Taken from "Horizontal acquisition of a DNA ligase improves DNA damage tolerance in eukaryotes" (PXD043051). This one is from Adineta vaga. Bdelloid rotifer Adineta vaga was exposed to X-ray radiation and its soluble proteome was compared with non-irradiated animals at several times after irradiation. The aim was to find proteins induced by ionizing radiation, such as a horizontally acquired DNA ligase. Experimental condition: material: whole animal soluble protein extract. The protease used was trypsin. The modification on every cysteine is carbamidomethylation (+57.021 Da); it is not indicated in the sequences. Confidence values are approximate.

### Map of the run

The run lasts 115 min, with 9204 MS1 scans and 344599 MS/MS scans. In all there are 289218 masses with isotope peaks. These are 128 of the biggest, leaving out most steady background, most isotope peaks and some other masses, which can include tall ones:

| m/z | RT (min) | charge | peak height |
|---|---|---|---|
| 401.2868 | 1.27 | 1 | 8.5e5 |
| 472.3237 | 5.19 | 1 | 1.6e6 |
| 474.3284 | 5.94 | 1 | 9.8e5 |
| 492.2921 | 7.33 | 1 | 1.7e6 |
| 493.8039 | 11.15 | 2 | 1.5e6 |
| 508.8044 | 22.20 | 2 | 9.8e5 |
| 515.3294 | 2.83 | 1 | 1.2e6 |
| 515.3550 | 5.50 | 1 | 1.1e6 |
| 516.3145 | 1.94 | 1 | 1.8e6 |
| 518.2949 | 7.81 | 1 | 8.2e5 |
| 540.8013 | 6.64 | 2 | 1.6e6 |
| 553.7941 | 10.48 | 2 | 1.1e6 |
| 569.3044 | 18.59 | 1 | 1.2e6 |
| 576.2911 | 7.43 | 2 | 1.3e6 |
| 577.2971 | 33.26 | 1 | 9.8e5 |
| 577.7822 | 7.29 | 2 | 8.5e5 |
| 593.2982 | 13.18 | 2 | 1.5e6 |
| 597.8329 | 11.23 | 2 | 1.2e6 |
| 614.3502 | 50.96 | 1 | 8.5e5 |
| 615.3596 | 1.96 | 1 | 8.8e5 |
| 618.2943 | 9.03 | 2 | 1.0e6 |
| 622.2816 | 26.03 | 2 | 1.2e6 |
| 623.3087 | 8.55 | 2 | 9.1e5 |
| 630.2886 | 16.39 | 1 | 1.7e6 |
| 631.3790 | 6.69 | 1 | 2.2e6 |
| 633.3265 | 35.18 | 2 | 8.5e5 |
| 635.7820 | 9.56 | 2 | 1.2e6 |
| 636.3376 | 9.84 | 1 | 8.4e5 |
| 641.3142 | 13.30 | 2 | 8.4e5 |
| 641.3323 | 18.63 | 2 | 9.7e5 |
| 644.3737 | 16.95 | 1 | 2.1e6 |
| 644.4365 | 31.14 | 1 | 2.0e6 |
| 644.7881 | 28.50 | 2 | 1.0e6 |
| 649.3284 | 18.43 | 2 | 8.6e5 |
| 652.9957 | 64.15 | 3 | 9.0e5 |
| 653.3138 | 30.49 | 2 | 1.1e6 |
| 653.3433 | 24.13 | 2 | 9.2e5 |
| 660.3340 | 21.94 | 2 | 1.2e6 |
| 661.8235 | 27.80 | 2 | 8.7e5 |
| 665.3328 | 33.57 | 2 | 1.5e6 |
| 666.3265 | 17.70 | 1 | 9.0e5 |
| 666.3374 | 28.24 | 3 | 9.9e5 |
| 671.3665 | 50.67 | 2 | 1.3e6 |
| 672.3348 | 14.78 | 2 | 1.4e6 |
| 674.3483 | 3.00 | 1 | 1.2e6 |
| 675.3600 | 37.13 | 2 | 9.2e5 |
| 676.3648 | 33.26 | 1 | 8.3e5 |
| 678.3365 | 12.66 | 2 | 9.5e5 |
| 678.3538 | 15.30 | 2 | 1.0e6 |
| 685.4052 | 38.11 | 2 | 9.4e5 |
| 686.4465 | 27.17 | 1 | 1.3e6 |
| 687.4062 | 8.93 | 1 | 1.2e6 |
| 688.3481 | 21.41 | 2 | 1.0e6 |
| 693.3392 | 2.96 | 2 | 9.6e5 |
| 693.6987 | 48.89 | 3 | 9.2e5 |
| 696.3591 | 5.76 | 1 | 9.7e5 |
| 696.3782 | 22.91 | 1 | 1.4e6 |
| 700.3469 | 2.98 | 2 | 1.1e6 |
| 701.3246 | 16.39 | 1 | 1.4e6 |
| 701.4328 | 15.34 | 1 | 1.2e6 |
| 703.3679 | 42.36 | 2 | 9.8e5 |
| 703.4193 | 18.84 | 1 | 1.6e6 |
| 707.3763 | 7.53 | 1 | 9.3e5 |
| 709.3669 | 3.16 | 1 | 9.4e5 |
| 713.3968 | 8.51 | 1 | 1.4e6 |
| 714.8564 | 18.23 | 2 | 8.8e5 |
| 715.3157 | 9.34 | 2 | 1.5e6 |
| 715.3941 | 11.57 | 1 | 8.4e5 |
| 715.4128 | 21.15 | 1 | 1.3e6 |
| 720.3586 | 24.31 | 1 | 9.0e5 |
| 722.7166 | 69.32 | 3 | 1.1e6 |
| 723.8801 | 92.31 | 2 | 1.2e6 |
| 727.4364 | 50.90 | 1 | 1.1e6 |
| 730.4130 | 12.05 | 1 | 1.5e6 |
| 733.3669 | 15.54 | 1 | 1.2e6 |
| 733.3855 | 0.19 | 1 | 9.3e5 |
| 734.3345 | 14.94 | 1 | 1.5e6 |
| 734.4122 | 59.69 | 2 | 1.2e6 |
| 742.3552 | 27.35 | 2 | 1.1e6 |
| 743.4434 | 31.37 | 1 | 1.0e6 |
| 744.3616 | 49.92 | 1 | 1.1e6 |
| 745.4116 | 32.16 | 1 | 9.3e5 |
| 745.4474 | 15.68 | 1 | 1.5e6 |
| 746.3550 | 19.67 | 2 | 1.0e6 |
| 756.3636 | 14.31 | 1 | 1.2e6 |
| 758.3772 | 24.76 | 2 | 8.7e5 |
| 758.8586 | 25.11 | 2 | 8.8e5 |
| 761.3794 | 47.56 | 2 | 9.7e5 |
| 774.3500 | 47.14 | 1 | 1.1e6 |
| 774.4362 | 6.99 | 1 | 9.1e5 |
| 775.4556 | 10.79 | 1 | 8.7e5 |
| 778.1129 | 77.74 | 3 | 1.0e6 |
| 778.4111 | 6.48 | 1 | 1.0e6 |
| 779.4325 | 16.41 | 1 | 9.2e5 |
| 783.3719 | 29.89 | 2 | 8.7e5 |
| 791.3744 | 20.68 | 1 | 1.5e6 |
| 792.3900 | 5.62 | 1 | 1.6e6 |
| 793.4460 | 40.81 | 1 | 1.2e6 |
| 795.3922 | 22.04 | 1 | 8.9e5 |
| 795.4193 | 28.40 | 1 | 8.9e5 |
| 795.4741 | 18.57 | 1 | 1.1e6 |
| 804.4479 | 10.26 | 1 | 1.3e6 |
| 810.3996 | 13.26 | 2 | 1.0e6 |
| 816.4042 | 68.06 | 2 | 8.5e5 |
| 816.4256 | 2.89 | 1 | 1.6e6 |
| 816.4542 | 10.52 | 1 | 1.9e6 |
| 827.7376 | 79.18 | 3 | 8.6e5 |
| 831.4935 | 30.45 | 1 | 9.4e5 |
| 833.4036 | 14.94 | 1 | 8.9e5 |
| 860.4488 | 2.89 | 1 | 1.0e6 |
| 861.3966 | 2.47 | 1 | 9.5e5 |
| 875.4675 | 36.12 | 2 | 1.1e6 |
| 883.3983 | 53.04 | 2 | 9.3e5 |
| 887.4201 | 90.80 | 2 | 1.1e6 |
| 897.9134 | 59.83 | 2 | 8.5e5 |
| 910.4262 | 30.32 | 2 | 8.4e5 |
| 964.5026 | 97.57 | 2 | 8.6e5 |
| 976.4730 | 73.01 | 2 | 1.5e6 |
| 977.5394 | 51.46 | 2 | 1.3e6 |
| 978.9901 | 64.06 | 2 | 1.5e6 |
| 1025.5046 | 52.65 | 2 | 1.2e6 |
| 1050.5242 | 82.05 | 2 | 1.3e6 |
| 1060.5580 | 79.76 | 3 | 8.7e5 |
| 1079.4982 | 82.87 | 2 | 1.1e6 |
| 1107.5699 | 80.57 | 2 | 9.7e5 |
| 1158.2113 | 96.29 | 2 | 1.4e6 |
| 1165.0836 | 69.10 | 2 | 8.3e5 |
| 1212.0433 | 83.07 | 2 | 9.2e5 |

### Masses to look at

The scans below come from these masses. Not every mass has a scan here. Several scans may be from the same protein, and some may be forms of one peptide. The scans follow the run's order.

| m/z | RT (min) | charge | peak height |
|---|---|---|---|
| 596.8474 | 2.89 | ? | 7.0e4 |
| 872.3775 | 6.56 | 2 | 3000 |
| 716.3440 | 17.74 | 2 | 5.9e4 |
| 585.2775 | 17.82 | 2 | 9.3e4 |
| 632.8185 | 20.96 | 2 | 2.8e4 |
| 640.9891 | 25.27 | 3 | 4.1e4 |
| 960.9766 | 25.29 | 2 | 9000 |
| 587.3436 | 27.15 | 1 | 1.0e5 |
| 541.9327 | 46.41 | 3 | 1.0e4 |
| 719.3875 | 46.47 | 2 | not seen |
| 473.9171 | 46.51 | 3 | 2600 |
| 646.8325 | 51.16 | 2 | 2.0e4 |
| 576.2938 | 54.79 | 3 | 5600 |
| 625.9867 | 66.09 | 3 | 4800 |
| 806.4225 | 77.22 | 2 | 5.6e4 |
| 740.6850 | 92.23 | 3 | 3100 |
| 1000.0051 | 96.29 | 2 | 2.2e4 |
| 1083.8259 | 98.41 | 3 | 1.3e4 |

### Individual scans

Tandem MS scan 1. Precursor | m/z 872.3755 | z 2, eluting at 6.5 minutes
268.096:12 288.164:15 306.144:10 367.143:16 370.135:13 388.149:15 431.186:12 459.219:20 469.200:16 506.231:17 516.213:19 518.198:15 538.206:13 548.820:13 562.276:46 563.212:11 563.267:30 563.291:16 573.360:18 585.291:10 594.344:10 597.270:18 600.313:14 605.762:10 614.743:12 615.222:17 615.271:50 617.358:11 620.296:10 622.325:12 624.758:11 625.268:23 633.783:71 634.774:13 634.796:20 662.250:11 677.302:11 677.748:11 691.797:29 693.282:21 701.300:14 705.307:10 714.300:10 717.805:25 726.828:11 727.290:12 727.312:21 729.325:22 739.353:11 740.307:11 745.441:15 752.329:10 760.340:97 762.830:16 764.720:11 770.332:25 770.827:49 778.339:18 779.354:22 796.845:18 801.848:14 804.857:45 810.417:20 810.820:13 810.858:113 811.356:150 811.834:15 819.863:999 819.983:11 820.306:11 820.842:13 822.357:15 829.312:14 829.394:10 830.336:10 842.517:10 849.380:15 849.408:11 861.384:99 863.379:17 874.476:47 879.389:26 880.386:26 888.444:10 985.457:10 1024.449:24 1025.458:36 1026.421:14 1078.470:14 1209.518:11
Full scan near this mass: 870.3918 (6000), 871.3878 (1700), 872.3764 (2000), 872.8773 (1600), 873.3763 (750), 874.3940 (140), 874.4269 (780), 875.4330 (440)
Proposed peptide: unidentified

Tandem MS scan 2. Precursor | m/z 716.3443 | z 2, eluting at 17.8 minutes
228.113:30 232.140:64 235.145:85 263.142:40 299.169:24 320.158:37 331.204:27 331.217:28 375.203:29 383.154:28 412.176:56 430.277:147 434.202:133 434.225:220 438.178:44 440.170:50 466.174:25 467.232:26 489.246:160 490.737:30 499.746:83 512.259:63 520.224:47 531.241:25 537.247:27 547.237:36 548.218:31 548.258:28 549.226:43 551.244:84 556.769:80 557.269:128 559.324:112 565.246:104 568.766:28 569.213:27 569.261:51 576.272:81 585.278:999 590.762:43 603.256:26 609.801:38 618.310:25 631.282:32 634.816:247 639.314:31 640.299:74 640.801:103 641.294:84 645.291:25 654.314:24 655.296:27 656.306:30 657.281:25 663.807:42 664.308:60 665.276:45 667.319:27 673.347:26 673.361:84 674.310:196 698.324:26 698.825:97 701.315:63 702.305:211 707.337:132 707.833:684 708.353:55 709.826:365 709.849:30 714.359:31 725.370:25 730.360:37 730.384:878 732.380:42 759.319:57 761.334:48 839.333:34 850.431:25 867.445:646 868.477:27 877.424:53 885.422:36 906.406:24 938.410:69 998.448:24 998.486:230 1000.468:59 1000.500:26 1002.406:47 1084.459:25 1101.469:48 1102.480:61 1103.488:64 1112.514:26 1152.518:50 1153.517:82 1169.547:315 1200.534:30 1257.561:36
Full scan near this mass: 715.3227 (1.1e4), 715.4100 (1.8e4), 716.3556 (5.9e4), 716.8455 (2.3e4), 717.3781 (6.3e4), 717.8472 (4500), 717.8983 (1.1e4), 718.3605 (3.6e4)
Proposed peptide: YVGNMHGNEVVGR
Estimated confidence: 0.99
Protein: Peptidase M14 domain-containing protein (XAT740_LOCUS27541, A0A815BVM0, Adineta ricciae)
Peak assignments:
232.140 y2
235.145 a2
263.142 b2
320.158 b3
331.204 y3
430.277 y4
434.202 b4
434.225 y8 2+
440.170 int GNMH
490.737 y9-H2O 2+
499.746 y9 2+
537.247 a5
547.237 b5-H2O
548.218 b5-NH3
548.258 y10-NH3 2+
551.244 b10 2+
556.769 y10 2+
559.324 y5
565.246 b5
576.272 y11-H2O 2+
585.278 y11 2+
634.816 y12 2+
673.361 y6
674.310 a6
702.305 b6
707.337 precursor-H2O 2+
707.833 precursor-NH3 2+
730.384 y7
759.319 b7
850.431 y8-NH3
867.445 y8
998.486 y9
1002.406 b9
1084.459 b10-NH3
1101.469 b10
1102.480 b10 iso1
1103.488 b10 iso2
1112.514 y10
1152.518 y11-NH3
1169.547 y11
1200.534 b11
1257.561 b12

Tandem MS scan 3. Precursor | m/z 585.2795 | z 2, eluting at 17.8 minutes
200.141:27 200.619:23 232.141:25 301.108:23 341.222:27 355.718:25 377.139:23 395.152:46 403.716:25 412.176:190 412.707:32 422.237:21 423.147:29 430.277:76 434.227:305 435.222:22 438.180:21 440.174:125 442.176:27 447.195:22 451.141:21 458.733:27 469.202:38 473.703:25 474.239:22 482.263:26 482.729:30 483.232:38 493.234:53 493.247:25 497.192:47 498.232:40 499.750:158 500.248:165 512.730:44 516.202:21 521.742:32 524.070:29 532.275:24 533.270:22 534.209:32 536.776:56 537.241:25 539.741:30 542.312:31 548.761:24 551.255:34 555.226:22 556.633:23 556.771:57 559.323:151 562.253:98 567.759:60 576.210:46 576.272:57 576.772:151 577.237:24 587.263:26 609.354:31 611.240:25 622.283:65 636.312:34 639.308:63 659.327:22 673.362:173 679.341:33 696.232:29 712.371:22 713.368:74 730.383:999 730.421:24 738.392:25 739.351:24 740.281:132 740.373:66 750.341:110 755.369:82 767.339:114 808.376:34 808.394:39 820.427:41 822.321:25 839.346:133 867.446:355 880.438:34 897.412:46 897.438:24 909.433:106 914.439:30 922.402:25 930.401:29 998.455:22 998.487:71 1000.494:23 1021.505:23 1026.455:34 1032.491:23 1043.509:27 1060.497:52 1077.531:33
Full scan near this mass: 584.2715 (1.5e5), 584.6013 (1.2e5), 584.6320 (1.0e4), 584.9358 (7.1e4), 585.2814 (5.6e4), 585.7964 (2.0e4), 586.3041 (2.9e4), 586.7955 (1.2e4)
Compared with scan 2, the neutral mass is about 262.13 Da lighter. The peaks in common include that scan's y5, y6, y7, y8, y8 2+, y9, y9 2+ and y10 2+. Shifted by that mass: that scan's b6 to 440.174 (b4 here), b7 to 497.192 (b5 here), b9 to 740.281 (b7 here), b10 to 839.346 (b8 here).
Proposed peptide: GNMHGNEVVGR
Estimated confidence: 0.99
Protein: Peptidase M14 domain-containing protein (XAT740_LOCUS27541, A0A815BVM0, Adineta ricciae)
Peak assignments:
232.141 y2
412.176 a4
423.147 b4-NH3
430.277 y4
434.227 y8 2+
440.174 b4
469.202 a5
497.192 b5
499.750 y9 2+
500.248 y9 2+ iso1
556.771 y10 2+
559.323 y5
576.272 precursor-H2O 2+
576.772 precursor-NH3 2+
611.240 b6
673.362 y6
712.371 y7-H2O
713.368 y7-NH3
730.383 y7
740.281 b7
822.321 b8-NH3
839.346 b8
867.446 y8
998.487 y9

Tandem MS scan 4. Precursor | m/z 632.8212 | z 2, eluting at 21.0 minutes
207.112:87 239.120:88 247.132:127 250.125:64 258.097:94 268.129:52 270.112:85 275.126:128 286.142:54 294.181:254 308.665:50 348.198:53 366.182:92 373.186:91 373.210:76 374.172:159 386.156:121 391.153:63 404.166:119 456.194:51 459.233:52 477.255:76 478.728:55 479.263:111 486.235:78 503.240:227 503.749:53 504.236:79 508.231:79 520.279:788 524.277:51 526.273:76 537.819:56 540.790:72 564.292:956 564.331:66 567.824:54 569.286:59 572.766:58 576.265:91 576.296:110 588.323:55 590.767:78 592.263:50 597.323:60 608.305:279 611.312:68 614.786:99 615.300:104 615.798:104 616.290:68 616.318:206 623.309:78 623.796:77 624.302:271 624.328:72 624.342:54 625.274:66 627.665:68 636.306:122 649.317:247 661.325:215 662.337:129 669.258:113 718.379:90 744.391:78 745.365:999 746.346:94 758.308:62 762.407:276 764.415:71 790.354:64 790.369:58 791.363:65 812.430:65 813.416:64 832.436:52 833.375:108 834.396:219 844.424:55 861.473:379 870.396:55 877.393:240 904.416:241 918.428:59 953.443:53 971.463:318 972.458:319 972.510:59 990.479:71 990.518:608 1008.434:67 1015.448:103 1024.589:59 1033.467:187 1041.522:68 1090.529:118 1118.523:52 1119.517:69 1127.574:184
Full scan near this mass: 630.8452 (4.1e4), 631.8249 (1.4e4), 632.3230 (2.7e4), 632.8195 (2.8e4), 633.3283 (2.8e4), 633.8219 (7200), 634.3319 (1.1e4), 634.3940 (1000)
Proposed peptide: HHEVLEPEFK
Estimated confidence: 0.99
Protein: Peptidase M14 domain-containing protein (XAT740_LOCUS27541, A0A815BVM0, Adineta ricciae)
Peak assignments:
247.132 a2
275.126 b2
294.181 y2
308.665 b5 2+
373.186 b6 2+
374.172 int PEF
386.156 b3-H2O
404.166 b3
479.263 int HEVL
486.235 b8 2+
503.240 b4
520.279 y4
564.292 y9 2+
588.323 a5
616.318 b5
624.302 precursor-NH3 2+
649.317 y5
744.391 y6-H2O
745.365 b6
762.407 y6
861.473 y7
953.443 b8-H2O
971.463 b8
972.458 b8 iso1
972.510 y8-H2O
990.518 y8
1090.529 a9
1118.523 b9
1119.517 b9 iso1
1127.574 y9

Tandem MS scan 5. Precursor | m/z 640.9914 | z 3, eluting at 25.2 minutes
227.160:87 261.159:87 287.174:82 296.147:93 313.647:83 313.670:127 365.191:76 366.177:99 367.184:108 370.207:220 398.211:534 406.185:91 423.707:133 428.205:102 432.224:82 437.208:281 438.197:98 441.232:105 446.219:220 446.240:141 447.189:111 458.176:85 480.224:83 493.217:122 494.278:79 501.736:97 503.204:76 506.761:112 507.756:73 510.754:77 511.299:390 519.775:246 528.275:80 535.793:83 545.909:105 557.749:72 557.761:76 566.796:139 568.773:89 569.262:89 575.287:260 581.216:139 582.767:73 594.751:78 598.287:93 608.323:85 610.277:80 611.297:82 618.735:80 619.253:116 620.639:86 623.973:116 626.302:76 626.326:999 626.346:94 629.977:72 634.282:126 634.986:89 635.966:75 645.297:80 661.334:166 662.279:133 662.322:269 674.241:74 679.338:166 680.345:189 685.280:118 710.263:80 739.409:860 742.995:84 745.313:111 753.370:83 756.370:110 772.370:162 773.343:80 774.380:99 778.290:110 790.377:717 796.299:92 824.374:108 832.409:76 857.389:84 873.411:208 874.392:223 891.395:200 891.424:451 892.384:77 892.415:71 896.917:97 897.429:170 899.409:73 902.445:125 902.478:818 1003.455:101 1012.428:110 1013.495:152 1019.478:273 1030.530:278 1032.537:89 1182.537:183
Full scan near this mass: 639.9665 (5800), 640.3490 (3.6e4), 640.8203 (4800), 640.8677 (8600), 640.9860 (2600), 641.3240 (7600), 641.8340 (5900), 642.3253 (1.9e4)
Proposed peptide: KPGYESQTQYIN[Deamidated]IHNK
Estimated confidence: 0.99
Protein: Peptidase M14 domain-containing protein (XAT740_LOCUS27541, A0A815BVM0, Adineta ricciae)
Peak assignments:
261.159 y2
313.670 y5 2+
365.191 int IHN
366.177 int N[Deamidated]IH
370.207 y6 2+
398.211 y3
437.208 b8-H2O 2+
446.219 b8 2+
446.240 b4
447.189 int PGYE
480.224 int N[Deamidated]IHN
494.278 y4-NH3
501.736 b9-NH3 2+
511.299 y4
575.287 b5
582.767 b10-H2O 2+
598.287 y15 3+
626.326 y5
634.986 precursor-H2O 3+
645.297 b6-NH3
662.279 int PGYESQ
662.322 b6
739.409 y6
753.370 b13-H2O 2+
772.370 b7-H2O
773.343 b7-NH3
790.377 b7
873.411 b8-H2O
874.392 b8-NH3
891.424 b8
896.917 y15 2+
902.478 y7
1013.495 y8-NH3
1019.478 b9
1030.530 y8
1182.537 b10

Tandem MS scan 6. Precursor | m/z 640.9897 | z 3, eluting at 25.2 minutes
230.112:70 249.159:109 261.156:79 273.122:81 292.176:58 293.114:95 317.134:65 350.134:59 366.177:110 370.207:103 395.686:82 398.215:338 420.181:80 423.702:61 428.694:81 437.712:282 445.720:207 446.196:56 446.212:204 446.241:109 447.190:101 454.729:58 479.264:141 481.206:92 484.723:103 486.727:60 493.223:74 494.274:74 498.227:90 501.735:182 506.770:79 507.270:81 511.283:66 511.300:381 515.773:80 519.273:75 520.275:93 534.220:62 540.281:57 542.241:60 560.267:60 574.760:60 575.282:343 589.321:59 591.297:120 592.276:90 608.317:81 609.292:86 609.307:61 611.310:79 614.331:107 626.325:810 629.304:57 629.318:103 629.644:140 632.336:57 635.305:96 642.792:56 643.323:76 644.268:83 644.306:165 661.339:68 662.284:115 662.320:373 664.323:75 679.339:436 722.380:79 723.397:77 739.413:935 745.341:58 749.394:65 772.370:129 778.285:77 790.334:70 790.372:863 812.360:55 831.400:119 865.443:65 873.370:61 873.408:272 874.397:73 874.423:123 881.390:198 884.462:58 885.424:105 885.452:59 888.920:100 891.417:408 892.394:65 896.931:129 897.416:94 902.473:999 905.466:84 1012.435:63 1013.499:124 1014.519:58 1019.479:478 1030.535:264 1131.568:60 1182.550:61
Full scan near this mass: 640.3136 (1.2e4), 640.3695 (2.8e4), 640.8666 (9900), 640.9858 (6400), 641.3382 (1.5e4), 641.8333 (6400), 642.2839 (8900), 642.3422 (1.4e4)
The same precursor as scan 5 and at about the same time. The peaks in common include scan 5's y3, y4, y5, y6, y6 2+, y7, y8 and y15 2+.
Proposed peptide: KPGYESQTQYIN[Deamidated]IHNK
Estimated confidence: 0.99
Protein: Peptidase M14 domain-containing protein (XAT740_LOCUS27541, A0A815BVM0, Adineta ricciae)
Peak assignments:
230.112 int QT
261.156 y2
293.114 int YE
350.134 int GYE
366.177 int N[Deamidated]IH
370.207 y6 2+
395.686 b7 2+
398.215 y3
446.212 b8 2+
446.241 b4
447.190 int PGYE
479.264 int IN[Deamidated]IH
494.274 y4-NH3
501.735 b9-NH3 2+
511.300 y4
515.773 y8 2+
534.220 int PGYES
575.282 b5
609.292 y5-NH3
626.325 y5
635.305 precursor-NH3 3+
644.306 b6-H2O
662.320 b6
722.380 y6-NH3
739.413 y6
772.370 b7-H2O
790.372 b7
873.408 b8-H2O
874.397 b8-NH3
885.452 y7-NH3
891.417 b8
896.931 y15 2+
902.473 y7
1013.499 y8-NH3
1019.479 b9
1030.535 y8
1131.568 y9
1182.550 b10

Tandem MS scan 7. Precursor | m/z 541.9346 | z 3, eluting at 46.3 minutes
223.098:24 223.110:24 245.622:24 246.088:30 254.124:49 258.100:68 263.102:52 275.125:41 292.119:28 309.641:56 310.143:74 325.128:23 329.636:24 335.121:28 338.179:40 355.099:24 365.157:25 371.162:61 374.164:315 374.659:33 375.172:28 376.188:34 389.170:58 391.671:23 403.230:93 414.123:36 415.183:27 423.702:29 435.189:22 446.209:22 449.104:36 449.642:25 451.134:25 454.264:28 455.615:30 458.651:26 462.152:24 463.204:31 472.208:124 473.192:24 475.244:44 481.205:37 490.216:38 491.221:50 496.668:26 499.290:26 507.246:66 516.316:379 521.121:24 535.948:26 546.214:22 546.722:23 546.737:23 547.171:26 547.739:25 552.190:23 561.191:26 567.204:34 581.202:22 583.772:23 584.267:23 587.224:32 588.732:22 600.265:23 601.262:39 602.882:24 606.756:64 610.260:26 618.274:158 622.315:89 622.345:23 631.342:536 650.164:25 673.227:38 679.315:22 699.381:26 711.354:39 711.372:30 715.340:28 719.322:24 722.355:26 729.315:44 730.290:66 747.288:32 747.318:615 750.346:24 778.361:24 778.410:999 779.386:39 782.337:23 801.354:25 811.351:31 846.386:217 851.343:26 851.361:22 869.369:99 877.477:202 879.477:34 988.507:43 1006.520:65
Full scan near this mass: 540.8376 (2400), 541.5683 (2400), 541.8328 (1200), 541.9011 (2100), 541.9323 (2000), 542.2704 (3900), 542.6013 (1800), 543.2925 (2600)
Proposed peptide: HHNTQEVFDILDR
Estimated confidence: 0.98
Protein: Peptidase M14 domain-containing protein (XAT740_LOCUS27541, A0A815BVM0, Adineta ricciae)
Peak assignments:
263.102 int FD
275.125 b2
309.641 b5 2+
365.157 b6-H2O 2+
371.162 b3-H2O
374.164 b6 2+
376.188 int EVF
389.170 b3
403.230 y3
415.183 b7-NH3 2+
472.208 b4-H2O
473.192 b4-NH3
490.216 b4
499.290 y4-NH3
516.316 y4
600.265 b5-H2O
618.274 b5
631.342 y5
719.322 a6
729.315 b6-H2O
730.290 b6-NH3
747.318 b6
778.410 y6
846.386 b7
877.477 y7
988.507 y8-H2O
1006.520 y8

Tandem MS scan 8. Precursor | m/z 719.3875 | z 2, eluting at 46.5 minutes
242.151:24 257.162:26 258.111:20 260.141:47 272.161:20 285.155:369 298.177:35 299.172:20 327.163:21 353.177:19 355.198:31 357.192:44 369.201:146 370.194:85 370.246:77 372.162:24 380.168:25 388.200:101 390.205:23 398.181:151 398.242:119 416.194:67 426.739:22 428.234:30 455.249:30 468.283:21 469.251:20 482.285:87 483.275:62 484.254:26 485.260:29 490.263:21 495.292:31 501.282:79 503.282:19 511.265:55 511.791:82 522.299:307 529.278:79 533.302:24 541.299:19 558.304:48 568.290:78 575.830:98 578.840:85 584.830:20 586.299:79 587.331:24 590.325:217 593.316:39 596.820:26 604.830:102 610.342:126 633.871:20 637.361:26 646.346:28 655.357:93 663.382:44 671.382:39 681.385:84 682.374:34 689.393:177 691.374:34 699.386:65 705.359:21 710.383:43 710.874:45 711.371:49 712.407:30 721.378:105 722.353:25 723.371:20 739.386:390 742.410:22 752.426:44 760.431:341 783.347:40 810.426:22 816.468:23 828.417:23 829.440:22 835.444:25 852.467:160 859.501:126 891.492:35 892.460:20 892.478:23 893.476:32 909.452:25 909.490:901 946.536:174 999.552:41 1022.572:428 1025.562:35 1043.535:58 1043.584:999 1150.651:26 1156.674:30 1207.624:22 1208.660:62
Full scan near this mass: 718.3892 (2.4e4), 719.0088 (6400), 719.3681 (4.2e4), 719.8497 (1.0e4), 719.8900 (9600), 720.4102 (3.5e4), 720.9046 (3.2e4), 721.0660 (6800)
Proposed peptide: GATWLGIEQIHGR
Estimated confidence: 0.99
Protein: Uncharacterized protein (EDS130_LOCUS7190, A0A814HH89, Adineta ricciae)
Peak assignments:
242.151 int QI
258.111 int EQ
357.192 int WLG
369.201 y3
370.194 y6 2+
388.200 a4
398.181 b4-H2O
416.194 b4
426.739 y7 2+
455.249 y8 2+
482.285 y4
501.282 a5
503.282 y9-NH3 2+
511.265 b5-H2O
511.791 y9 2+
529.278 b5
558.304 a6
568.290 b6-H2O
586.299 b6
593.316 y5-NH3
604.830 y10 2+
610.342 y5
646.346 y11-H2O 2+
655.357 y11 2+
699.386 b7
710.383 precursor-H2O 2+
710.874 precursor-NH3 2+
711.371 precursor-NH3 2+ iso1
721.378 y6-H2O
722.353 y6-NH3
739.386 y6
828.417 b8
835.444 y7-NH3
852.467 y7
891.492 y8-H2O
892.460 y8-NH3
909.490 y8
1022.572 y9
1208.660 y10

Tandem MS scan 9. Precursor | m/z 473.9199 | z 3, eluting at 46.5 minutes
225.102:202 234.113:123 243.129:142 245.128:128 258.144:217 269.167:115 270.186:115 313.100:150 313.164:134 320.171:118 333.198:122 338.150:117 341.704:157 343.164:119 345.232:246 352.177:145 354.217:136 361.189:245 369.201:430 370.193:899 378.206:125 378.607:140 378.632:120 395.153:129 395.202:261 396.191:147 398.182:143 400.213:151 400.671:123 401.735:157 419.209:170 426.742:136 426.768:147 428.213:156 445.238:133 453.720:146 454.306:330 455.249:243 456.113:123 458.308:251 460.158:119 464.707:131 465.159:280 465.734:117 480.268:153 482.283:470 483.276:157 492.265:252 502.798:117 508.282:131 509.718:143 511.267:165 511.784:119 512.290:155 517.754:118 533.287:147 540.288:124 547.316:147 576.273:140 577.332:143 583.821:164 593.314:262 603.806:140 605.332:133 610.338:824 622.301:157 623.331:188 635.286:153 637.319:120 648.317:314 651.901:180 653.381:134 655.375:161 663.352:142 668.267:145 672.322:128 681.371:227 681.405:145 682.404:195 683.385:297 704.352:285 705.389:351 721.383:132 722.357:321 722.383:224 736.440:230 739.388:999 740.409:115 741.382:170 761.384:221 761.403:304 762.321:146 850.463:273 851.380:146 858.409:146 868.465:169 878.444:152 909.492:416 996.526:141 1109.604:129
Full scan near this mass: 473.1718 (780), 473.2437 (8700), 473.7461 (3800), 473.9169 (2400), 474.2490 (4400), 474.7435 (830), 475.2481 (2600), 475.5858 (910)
Compared with scan 8, the neutral mass is about 18.02 Da lighter. Recurring here: that scan's y4, y5, y6, y6 2+, y7 2+, y8, y8 2+ and y9 2+. Shifted by that mass: scan 8's b5 to 511.267, b7 to 681.371.
Proposed peptide: GAT[Dehydrated]WLGIEQIHGR
Estimated confidence: 0.85
Protein: Uncharacterized protein (EDS130_LOCUS7190, A0A814HH89, Adineta ricciae)
Peak assignments:
352.177 y3-NH3
361.189 y6-H2O 2+
369.201 y3
370.193 y6 2+
398.182 b4
426.742 y7 2+
428.213 int GIEQ
455.249 y8 2+
482.283 y4
483.276 a5
511.267 b5
511.784 y9 2+
593.314 y5-NH3
610.338 y5
623.331 b12 2+
653.381 a7
663.352 b7-H2O
681.371 b7
721.383 y6-H2O
722.357 y6-NH3
739.388 y6
909.492 y8

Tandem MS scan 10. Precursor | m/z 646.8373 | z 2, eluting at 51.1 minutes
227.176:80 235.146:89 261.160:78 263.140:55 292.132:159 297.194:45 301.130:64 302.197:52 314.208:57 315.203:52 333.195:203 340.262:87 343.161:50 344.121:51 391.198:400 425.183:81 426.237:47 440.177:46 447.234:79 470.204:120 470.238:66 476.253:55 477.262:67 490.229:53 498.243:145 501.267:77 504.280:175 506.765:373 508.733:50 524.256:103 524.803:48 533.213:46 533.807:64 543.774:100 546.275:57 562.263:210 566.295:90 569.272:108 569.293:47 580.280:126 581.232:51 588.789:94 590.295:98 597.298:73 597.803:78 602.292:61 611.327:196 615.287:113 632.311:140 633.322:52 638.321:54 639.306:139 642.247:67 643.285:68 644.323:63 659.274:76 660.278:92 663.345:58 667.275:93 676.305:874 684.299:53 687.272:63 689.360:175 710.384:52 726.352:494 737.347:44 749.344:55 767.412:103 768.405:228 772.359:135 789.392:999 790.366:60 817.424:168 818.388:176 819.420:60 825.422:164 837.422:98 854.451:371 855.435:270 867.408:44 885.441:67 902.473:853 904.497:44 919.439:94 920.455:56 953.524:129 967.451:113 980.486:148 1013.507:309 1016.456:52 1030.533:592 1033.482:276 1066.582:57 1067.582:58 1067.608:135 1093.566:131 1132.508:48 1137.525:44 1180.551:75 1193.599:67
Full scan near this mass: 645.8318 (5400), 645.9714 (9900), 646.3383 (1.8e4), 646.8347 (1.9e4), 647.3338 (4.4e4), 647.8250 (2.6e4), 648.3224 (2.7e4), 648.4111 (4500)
Proposed peptide: VYQLINDNWK
Estimated confidence: 0.99
Protein: Peptidase M14 domain-containing protein (XAT740_LOCUS27541, A0A815BVM0, Adineta ricciae)
Peak assignments:
227.176 int LI
235.146 a2
263.140 b2
292.132 int YQ
301.130 int NW
333.195 y2
343.161 int IND
344.121 int NDN
391.198 b3
447.234 y3
504.280 b4
506.765 y8-H2O 2+
562.263 y4
588.789 y9-NH3 2+
597.298 y9 2+
597.803 y9 2+ iso1
638.321 precursor-NH3 2+
659.274 y5-NH3
676.305 y5
772.359 y6-NH3
789.392 y6
885.441 y7-NH3
902.473 y7
1013.507 y8-NH3
1030.533 y8
1193.599 y9
Probably co-isolated: IFNTWMGEPAK, charge 2, m/z 647.32; its peaks: b2 261.160, y3 315.203, b4 476.253, y5 501.267, y6 632.311, y7 818.388, y8 919.439, y9 1033.482, y10 1180.551

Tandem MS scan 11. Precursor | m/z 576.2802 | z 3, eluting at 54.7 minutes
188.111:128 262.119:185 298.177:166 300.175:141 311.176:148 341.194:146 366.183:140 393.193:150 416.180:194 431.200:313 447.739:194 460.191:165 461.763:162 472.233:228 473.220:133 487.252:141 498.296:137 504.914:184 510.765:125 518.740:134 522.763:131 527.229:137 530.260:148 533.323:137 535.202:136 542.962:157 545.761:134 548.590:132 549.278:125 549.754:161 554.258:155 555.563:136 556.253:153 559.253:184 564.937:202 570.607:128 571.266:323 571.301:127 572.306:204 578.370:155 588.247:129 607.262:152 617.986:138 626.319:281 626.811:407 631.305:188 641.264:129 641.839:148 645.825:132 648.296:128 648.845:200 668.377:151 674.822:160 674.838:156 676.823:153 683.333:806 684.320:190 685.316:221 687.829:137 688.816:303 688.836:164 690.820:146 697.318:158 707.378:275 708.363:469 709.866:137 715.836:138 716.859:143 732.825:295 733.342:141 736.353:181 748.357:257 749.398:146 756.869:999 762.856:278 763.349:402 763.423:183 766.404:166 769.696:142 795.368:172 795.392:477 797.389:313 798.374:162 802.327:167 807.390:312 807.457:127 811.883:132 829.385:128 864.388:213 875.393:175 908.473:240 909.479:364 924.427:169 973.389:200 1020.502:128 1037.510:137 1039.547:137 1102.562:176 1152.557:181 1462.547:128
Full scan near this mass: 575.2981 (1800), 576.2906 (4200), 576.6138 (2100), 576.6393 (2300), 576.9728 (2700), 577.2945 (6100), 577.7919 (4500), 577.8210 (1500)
Proposed peptide: DVFNVDEISHVGHMK
Estimated confidence: 0.99
Protein: Uncharacterized protein (EDS130_LOCUS27203, A0A814Z2M5, Adineta ricciae)
Peak assignments:
472.233 y4
504.914 y13 3+
570.607 precursor-NH3 3+
571.301 y5
626.319 y11 2+
648.296 b12-NH3 2+
674.822 y12-NH3 2+
683.333 y12 2+
708.363 y6
748.357 y13-NH3 2+
756.869 y13 2+
795.392 y7
797.389 y14-H2O 2+
802.327 b7-NH3
908.473 y8
1020.502 y9-NH3
1037.510 y9
1152.557 y10

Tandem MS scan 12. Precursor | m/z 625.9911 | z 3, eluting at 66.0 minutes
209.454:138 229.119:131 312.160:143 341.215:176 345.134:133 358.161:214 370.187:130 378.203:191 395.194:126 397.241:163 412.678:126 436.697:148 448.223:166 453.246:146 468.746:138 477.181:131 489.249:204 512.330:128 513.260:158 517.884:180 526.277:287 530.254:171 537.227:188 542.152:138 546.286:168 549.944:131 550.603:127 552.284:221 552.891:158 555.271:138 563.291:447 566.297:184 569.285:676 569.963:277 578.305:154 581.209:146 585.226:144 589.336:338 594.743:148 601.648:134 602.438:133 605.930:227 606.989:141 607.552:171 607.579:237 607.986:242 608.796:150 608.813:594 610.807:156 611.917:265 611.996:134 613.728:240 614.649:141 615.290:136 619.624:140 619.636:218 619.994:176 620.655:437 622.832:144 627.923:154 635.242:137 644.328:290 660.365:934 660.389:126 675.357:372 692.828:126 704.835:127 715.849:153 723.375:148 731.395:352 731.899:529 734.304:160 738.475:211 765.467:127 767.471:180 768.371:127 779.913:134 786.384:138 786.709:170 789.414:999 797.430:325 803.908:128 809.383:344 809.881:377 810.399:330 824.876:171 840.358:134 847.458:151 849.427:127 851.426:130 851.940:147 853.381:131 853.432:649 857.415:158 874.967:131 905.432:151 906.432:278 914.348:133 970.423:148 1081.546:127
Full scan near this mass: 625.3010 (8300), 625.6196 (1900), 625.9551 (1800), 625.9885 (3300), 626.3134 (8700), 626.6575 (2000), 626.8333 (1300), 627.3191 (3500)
Proposed peptide: GLEDLKEFFHASGQGLK
Estimated confidence: 0.90
Protein: Uncharacterized protein (EDS130_LOCUS27203, A0A814Z2M5, Adineta ricciae)
Peak assignments:
526.277 y14 3+
546.286 y10 2+
589.336 y6
606.989 y16 3+
608.796 b10 2+
610.807 y11 2+
619.994 precursor-H2O 3+
644.328 b11 2+
660.365 y7
731.395 y13 2+
731.899 y13 2+ iso1
768.371 b7-NH3
779.913 y14-H2O 2+
797.430 y8
853.432 y15 2+

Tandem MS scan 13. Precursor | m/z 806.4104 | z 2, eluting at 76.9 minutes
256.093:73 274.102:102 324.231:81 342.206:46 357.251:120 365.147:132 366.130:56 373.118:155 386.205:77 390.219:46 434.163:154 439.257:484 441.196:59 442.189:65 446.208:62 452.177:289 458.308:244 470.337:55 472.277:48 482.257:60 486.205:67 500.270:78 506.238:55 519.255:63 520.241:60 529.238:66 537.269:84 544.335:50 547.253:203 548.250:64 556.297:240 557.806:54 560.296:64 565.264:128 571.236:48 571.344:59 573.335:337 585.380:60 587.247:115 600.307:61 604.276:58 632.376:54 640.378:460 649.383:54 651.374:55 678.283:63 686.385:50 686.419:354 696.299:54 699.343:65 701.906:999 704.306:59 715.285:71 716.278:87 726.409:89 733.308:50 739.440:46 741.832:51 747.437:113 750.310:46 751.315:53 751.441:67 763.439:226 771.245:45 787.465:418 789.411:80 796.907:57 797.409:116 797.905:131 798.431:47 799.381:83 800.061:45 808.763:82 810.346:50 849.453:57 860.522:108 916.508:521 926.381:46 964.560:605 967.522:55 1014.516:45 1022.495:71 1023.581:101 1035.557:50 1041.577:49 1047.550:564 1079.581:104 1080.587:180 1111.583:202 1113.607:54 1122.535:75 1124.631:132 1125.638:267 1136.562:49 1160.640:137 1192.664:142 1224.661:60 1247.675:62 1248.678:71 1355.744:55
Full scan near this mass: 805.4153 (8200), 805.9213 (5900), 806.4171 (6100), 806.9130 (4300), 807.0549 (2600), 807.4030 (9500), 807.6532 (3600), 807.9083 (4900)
Proposed peptide: CPDITYIYDLPLK via the M+1 peak
Estimated confidence: 0.50
Protein: a variant or close relative of Peptidase M14 domain-containing protein (XAT740_LOCUS27541, A0A815BVM0, Adineta ricciae), if the peptide is right
Peak assignments:
357.251 y3
373.118 b3
470.337 y4
486.205 b4
587.247 b5
750.310 b6
751.315 b6 iso1
796.907 precursor-H2O 2+
797.409 precursor-NH3 2+
797.905 precursor-NH3 2+ iso1
1125.638 y9

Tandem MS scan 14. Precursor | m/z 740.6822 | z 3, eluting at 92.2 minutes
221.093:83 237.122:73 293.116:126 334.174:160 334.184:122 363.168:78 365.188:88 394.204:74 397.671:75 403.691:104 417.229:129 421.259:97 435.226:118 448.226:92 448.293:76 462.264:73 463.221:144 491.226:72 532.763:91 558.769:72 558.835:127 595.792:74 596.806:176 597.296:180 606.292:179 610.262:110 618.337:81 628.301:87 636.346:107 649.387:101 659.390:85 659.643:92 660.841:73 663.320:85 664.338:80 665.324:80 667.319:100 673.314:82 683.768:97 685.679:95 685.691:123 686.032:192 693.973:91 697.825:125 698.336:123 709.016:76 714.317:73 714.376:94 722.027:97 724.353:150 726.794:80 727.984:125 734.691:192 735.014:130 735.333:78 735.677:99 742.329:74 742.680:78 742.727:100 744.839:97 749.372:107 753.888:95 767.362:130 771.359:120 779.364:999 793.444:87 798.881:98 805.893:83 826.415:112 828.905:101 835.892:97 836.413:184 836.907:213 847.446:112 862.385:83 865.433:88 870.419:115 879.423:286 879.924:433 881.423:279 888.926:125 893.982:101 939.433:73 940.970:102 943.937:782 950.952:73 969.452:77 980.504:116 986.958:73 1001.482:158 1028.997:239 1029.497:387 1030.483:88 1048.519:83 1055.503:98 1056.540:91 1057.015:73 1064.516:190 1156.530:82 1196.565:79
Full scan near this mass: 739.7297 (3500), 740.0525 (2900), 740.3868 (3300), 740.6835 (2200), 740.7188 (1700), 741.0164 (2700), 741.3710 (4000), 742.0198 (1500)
Proposed peptide: YGIESIYQAMTHFACLSTK
Estimated confidence: 0.90
Protein: Uncharacterized protein (EDS130_LOCUS27203, A0A814Z2M5, Adineta ricciae)
Peak assignments:
221.093 b2
334.174 b3
363.168 int YQA
435.226 a4
463.221 b4
532.763 y9 2+
697.825 b12 2+
734.691 precursor-H2O 3+
735.014 precursor-NH3 3+
771.359 b13 2+
779.364 y13 2+
826.415 y7
870.419 y15-H2O 2+
879.423 y15 2+
879.924 y15 2+ iso1
943.937 y16 2+
986.958 b17 2+
1028.997 y18 2+
1029.497 y18 2+ iso1
1064.516 y9
1156.530 b10

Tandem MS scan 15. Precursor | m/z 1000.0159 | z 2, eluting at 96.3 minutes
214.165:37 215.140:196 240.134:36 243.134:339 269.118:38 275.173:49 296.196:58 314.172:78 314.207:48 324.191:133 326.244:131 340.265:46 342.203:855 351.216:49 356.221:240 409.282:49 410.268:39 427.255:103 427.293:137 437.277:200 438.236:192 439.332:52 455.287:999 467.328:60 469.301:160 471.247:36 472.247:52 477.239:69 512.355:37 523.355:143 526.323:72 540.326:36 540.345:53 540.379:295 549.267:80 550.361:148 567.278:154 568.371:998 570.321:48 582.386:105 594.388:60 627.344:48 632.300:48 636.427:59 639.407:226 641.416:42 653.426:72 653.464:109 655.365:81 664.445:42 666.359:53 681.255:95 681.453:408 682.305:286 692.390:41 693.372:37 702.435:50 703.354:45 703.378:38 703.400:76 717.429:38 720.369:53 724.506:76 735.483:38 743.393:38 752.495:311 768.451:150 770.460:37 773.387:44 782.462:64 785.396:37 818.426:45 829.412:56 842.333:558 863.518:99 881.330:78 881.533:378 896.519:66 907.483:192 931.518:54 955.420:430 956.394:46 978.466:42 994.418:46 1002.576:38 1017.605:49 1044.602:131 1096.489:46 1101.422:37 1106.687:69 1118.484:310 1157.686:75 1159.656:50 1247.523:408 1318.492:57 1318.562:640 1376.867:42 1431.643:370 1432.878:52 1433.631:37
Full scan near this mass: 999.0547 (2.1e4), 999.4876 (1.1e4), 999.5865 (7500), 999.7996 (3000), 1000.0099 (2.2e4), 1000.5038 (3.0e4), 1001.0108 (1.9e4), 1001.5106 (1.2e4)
Proposed peptide: ELLLVLAEYLCDEYQK
Estimated confidence: 0.95
Protein: Peptidase M14 domain-containing protein (XAT740_LOCUS27541, A0A815BVM0, Adineta ricciae)
Peak assignments:
215.140 a2
243.134 b2
275.173 y2
314.172 int LAE
326.244 int LLV
356.221 b3
438.236 y3
469.301 b4
477.239 int LAEY
540.379 a5
549.267 y4-H2O
550.361 b5-H2O
567.278 y4
568.371 b5
653.464 a6
681.453 b6
682.305 y5
752.495 b7
842.333 y6
863.518 b8-H2O
881.533 b8
955.420 y7
1044.602 b9
1118.484 y8
1157.686 b10
1247.523 y9
1318.562 y10
1431.643 y11

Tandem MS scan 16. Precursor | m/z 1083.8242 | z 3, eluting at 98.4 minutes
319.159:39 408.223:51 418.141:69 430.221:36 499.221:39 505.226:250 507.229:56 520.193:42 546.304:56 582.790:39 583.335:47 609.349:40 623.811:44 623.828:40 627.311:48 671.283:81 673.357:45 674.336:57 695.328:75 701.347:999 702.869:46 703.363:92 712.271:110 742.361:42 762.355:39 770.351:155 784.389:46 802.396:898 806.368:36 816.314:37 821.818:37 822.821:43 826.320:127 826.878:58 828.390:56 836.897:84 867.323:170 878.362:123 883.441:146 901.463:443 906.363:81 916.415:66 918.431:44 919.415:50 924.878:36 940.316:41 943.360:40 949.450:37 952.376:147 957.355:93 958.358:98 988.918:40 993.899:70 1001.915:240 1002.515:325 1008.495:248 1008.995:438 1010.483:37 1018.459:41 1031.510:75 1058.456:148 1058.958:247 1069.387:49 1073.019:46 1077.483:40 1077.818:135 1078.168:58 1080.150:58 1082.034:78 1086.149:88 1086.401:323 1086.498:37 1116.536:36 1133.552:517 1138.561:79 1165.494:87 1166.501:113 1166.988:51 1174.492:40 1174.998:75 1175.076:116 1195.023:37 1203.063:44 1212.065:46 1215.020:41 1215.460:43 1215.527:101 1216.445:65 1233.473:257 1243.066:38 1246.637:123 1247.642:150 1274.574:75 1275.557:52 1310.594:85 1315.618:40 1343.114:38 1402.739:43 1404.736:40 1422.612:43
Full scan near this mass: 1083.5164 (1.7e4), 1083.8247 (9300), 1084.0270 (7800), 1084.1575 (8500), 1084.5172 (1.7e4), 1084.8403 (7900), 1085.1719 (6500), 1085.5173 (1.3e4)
Proposed peptide: unidentified

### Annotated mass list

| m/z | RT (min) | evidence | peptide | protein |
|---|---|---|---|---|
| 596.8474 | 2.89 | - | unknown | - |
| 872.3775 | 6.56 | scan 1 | unknown | - |
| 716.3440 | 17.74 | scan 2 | YVGNMHGNEVVGR | Peptidase M14 domain-containing protein (A0A815BVM0) |
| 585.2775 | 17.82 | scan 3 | GNMHGNEVVGR | Peptidase M14 domain-containing protein (A0A815BVM0) |
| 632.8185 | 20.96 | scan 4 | HHEVLEPEFK | Peptidase M14 domain-containing protein (A0A815BVM0) |
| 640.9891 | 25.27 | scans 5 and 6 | KPGYESQTQYIN[Deamidated]IHNK | Peptidase M14 domain-containing protein (A0A815BVM0) |
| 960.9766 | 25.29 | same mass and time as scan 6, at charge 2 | KPGYESQTQYIN[Deamidated]IHNK | Peptidase M14 domain-containing protein (A0A815BVM0) |
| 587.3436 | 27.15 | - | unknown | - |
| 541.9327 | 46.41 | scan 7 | HHNTQEVFDILDR | Peptidase M14 domain-containing protein (A0A815BVM0) |
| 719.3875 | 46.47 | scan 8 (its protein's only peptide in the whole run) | GATWLGIEQIHGR | Uncharacterized protein (A0A814HH89) (rests on one peptide) |
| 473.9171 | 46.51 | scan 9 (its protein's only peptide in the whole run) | GAT[Dehydrated]WLGIEQIHGR | Uncharacterized protein (A0A814HH89) (rests on one peptide) |
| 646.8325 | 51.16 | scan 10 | VYQLINDNWK | Peptidase M14 domain-containing protein (A0A815BVM0) |
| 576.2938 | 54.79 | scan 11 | DVFNVDEISHVGHMK | Uncharacterized protein (A0A814Z2M5) |
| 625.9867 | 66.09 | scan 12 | GLEDLKEFFHASGQGLK | Uncharacterized protein (A0A814Z2M5) |
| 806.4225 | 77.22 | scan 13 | CPDITYIYDLPLK via the M+1 peak (only a guess) | a variant or close relative of Peptidase M14 domain-containing protein (A0A815BVM0), if the peptide is right |
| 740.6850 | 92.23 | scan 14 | YGIESIYQAMTHFACLSTK | Uncharacterized protein (A0A814Z2M5) |
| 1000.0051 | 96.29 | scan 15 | ELLLVLAEYLCDEYQK | Peptidase M14 domain-containing protein (A0A815BVM0) |
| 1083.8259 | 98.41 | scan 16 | unknown | - |

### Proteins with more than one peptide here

- Scans 2, 3, 4, 5, 6, 7, 10 and 15: 7 peptides of Peptidase M14 domain-containing protein (XAT740_LOCUS27541, A0A815BVM0, Adineta ricciae). These scans cover residues 27-39, 74-112, 388-397 and 426-441 of its 449 residues. Scan 13 may belong here too.
- Scans 11, 12 and 14: 3 peptides of Uncharacterized protein (EDS130_LOCUS27203, A0A814Z2M5, Adineta ricciae). These scans cover residues 309-323, 530-548 and 1212-1228 of its 1490 residues.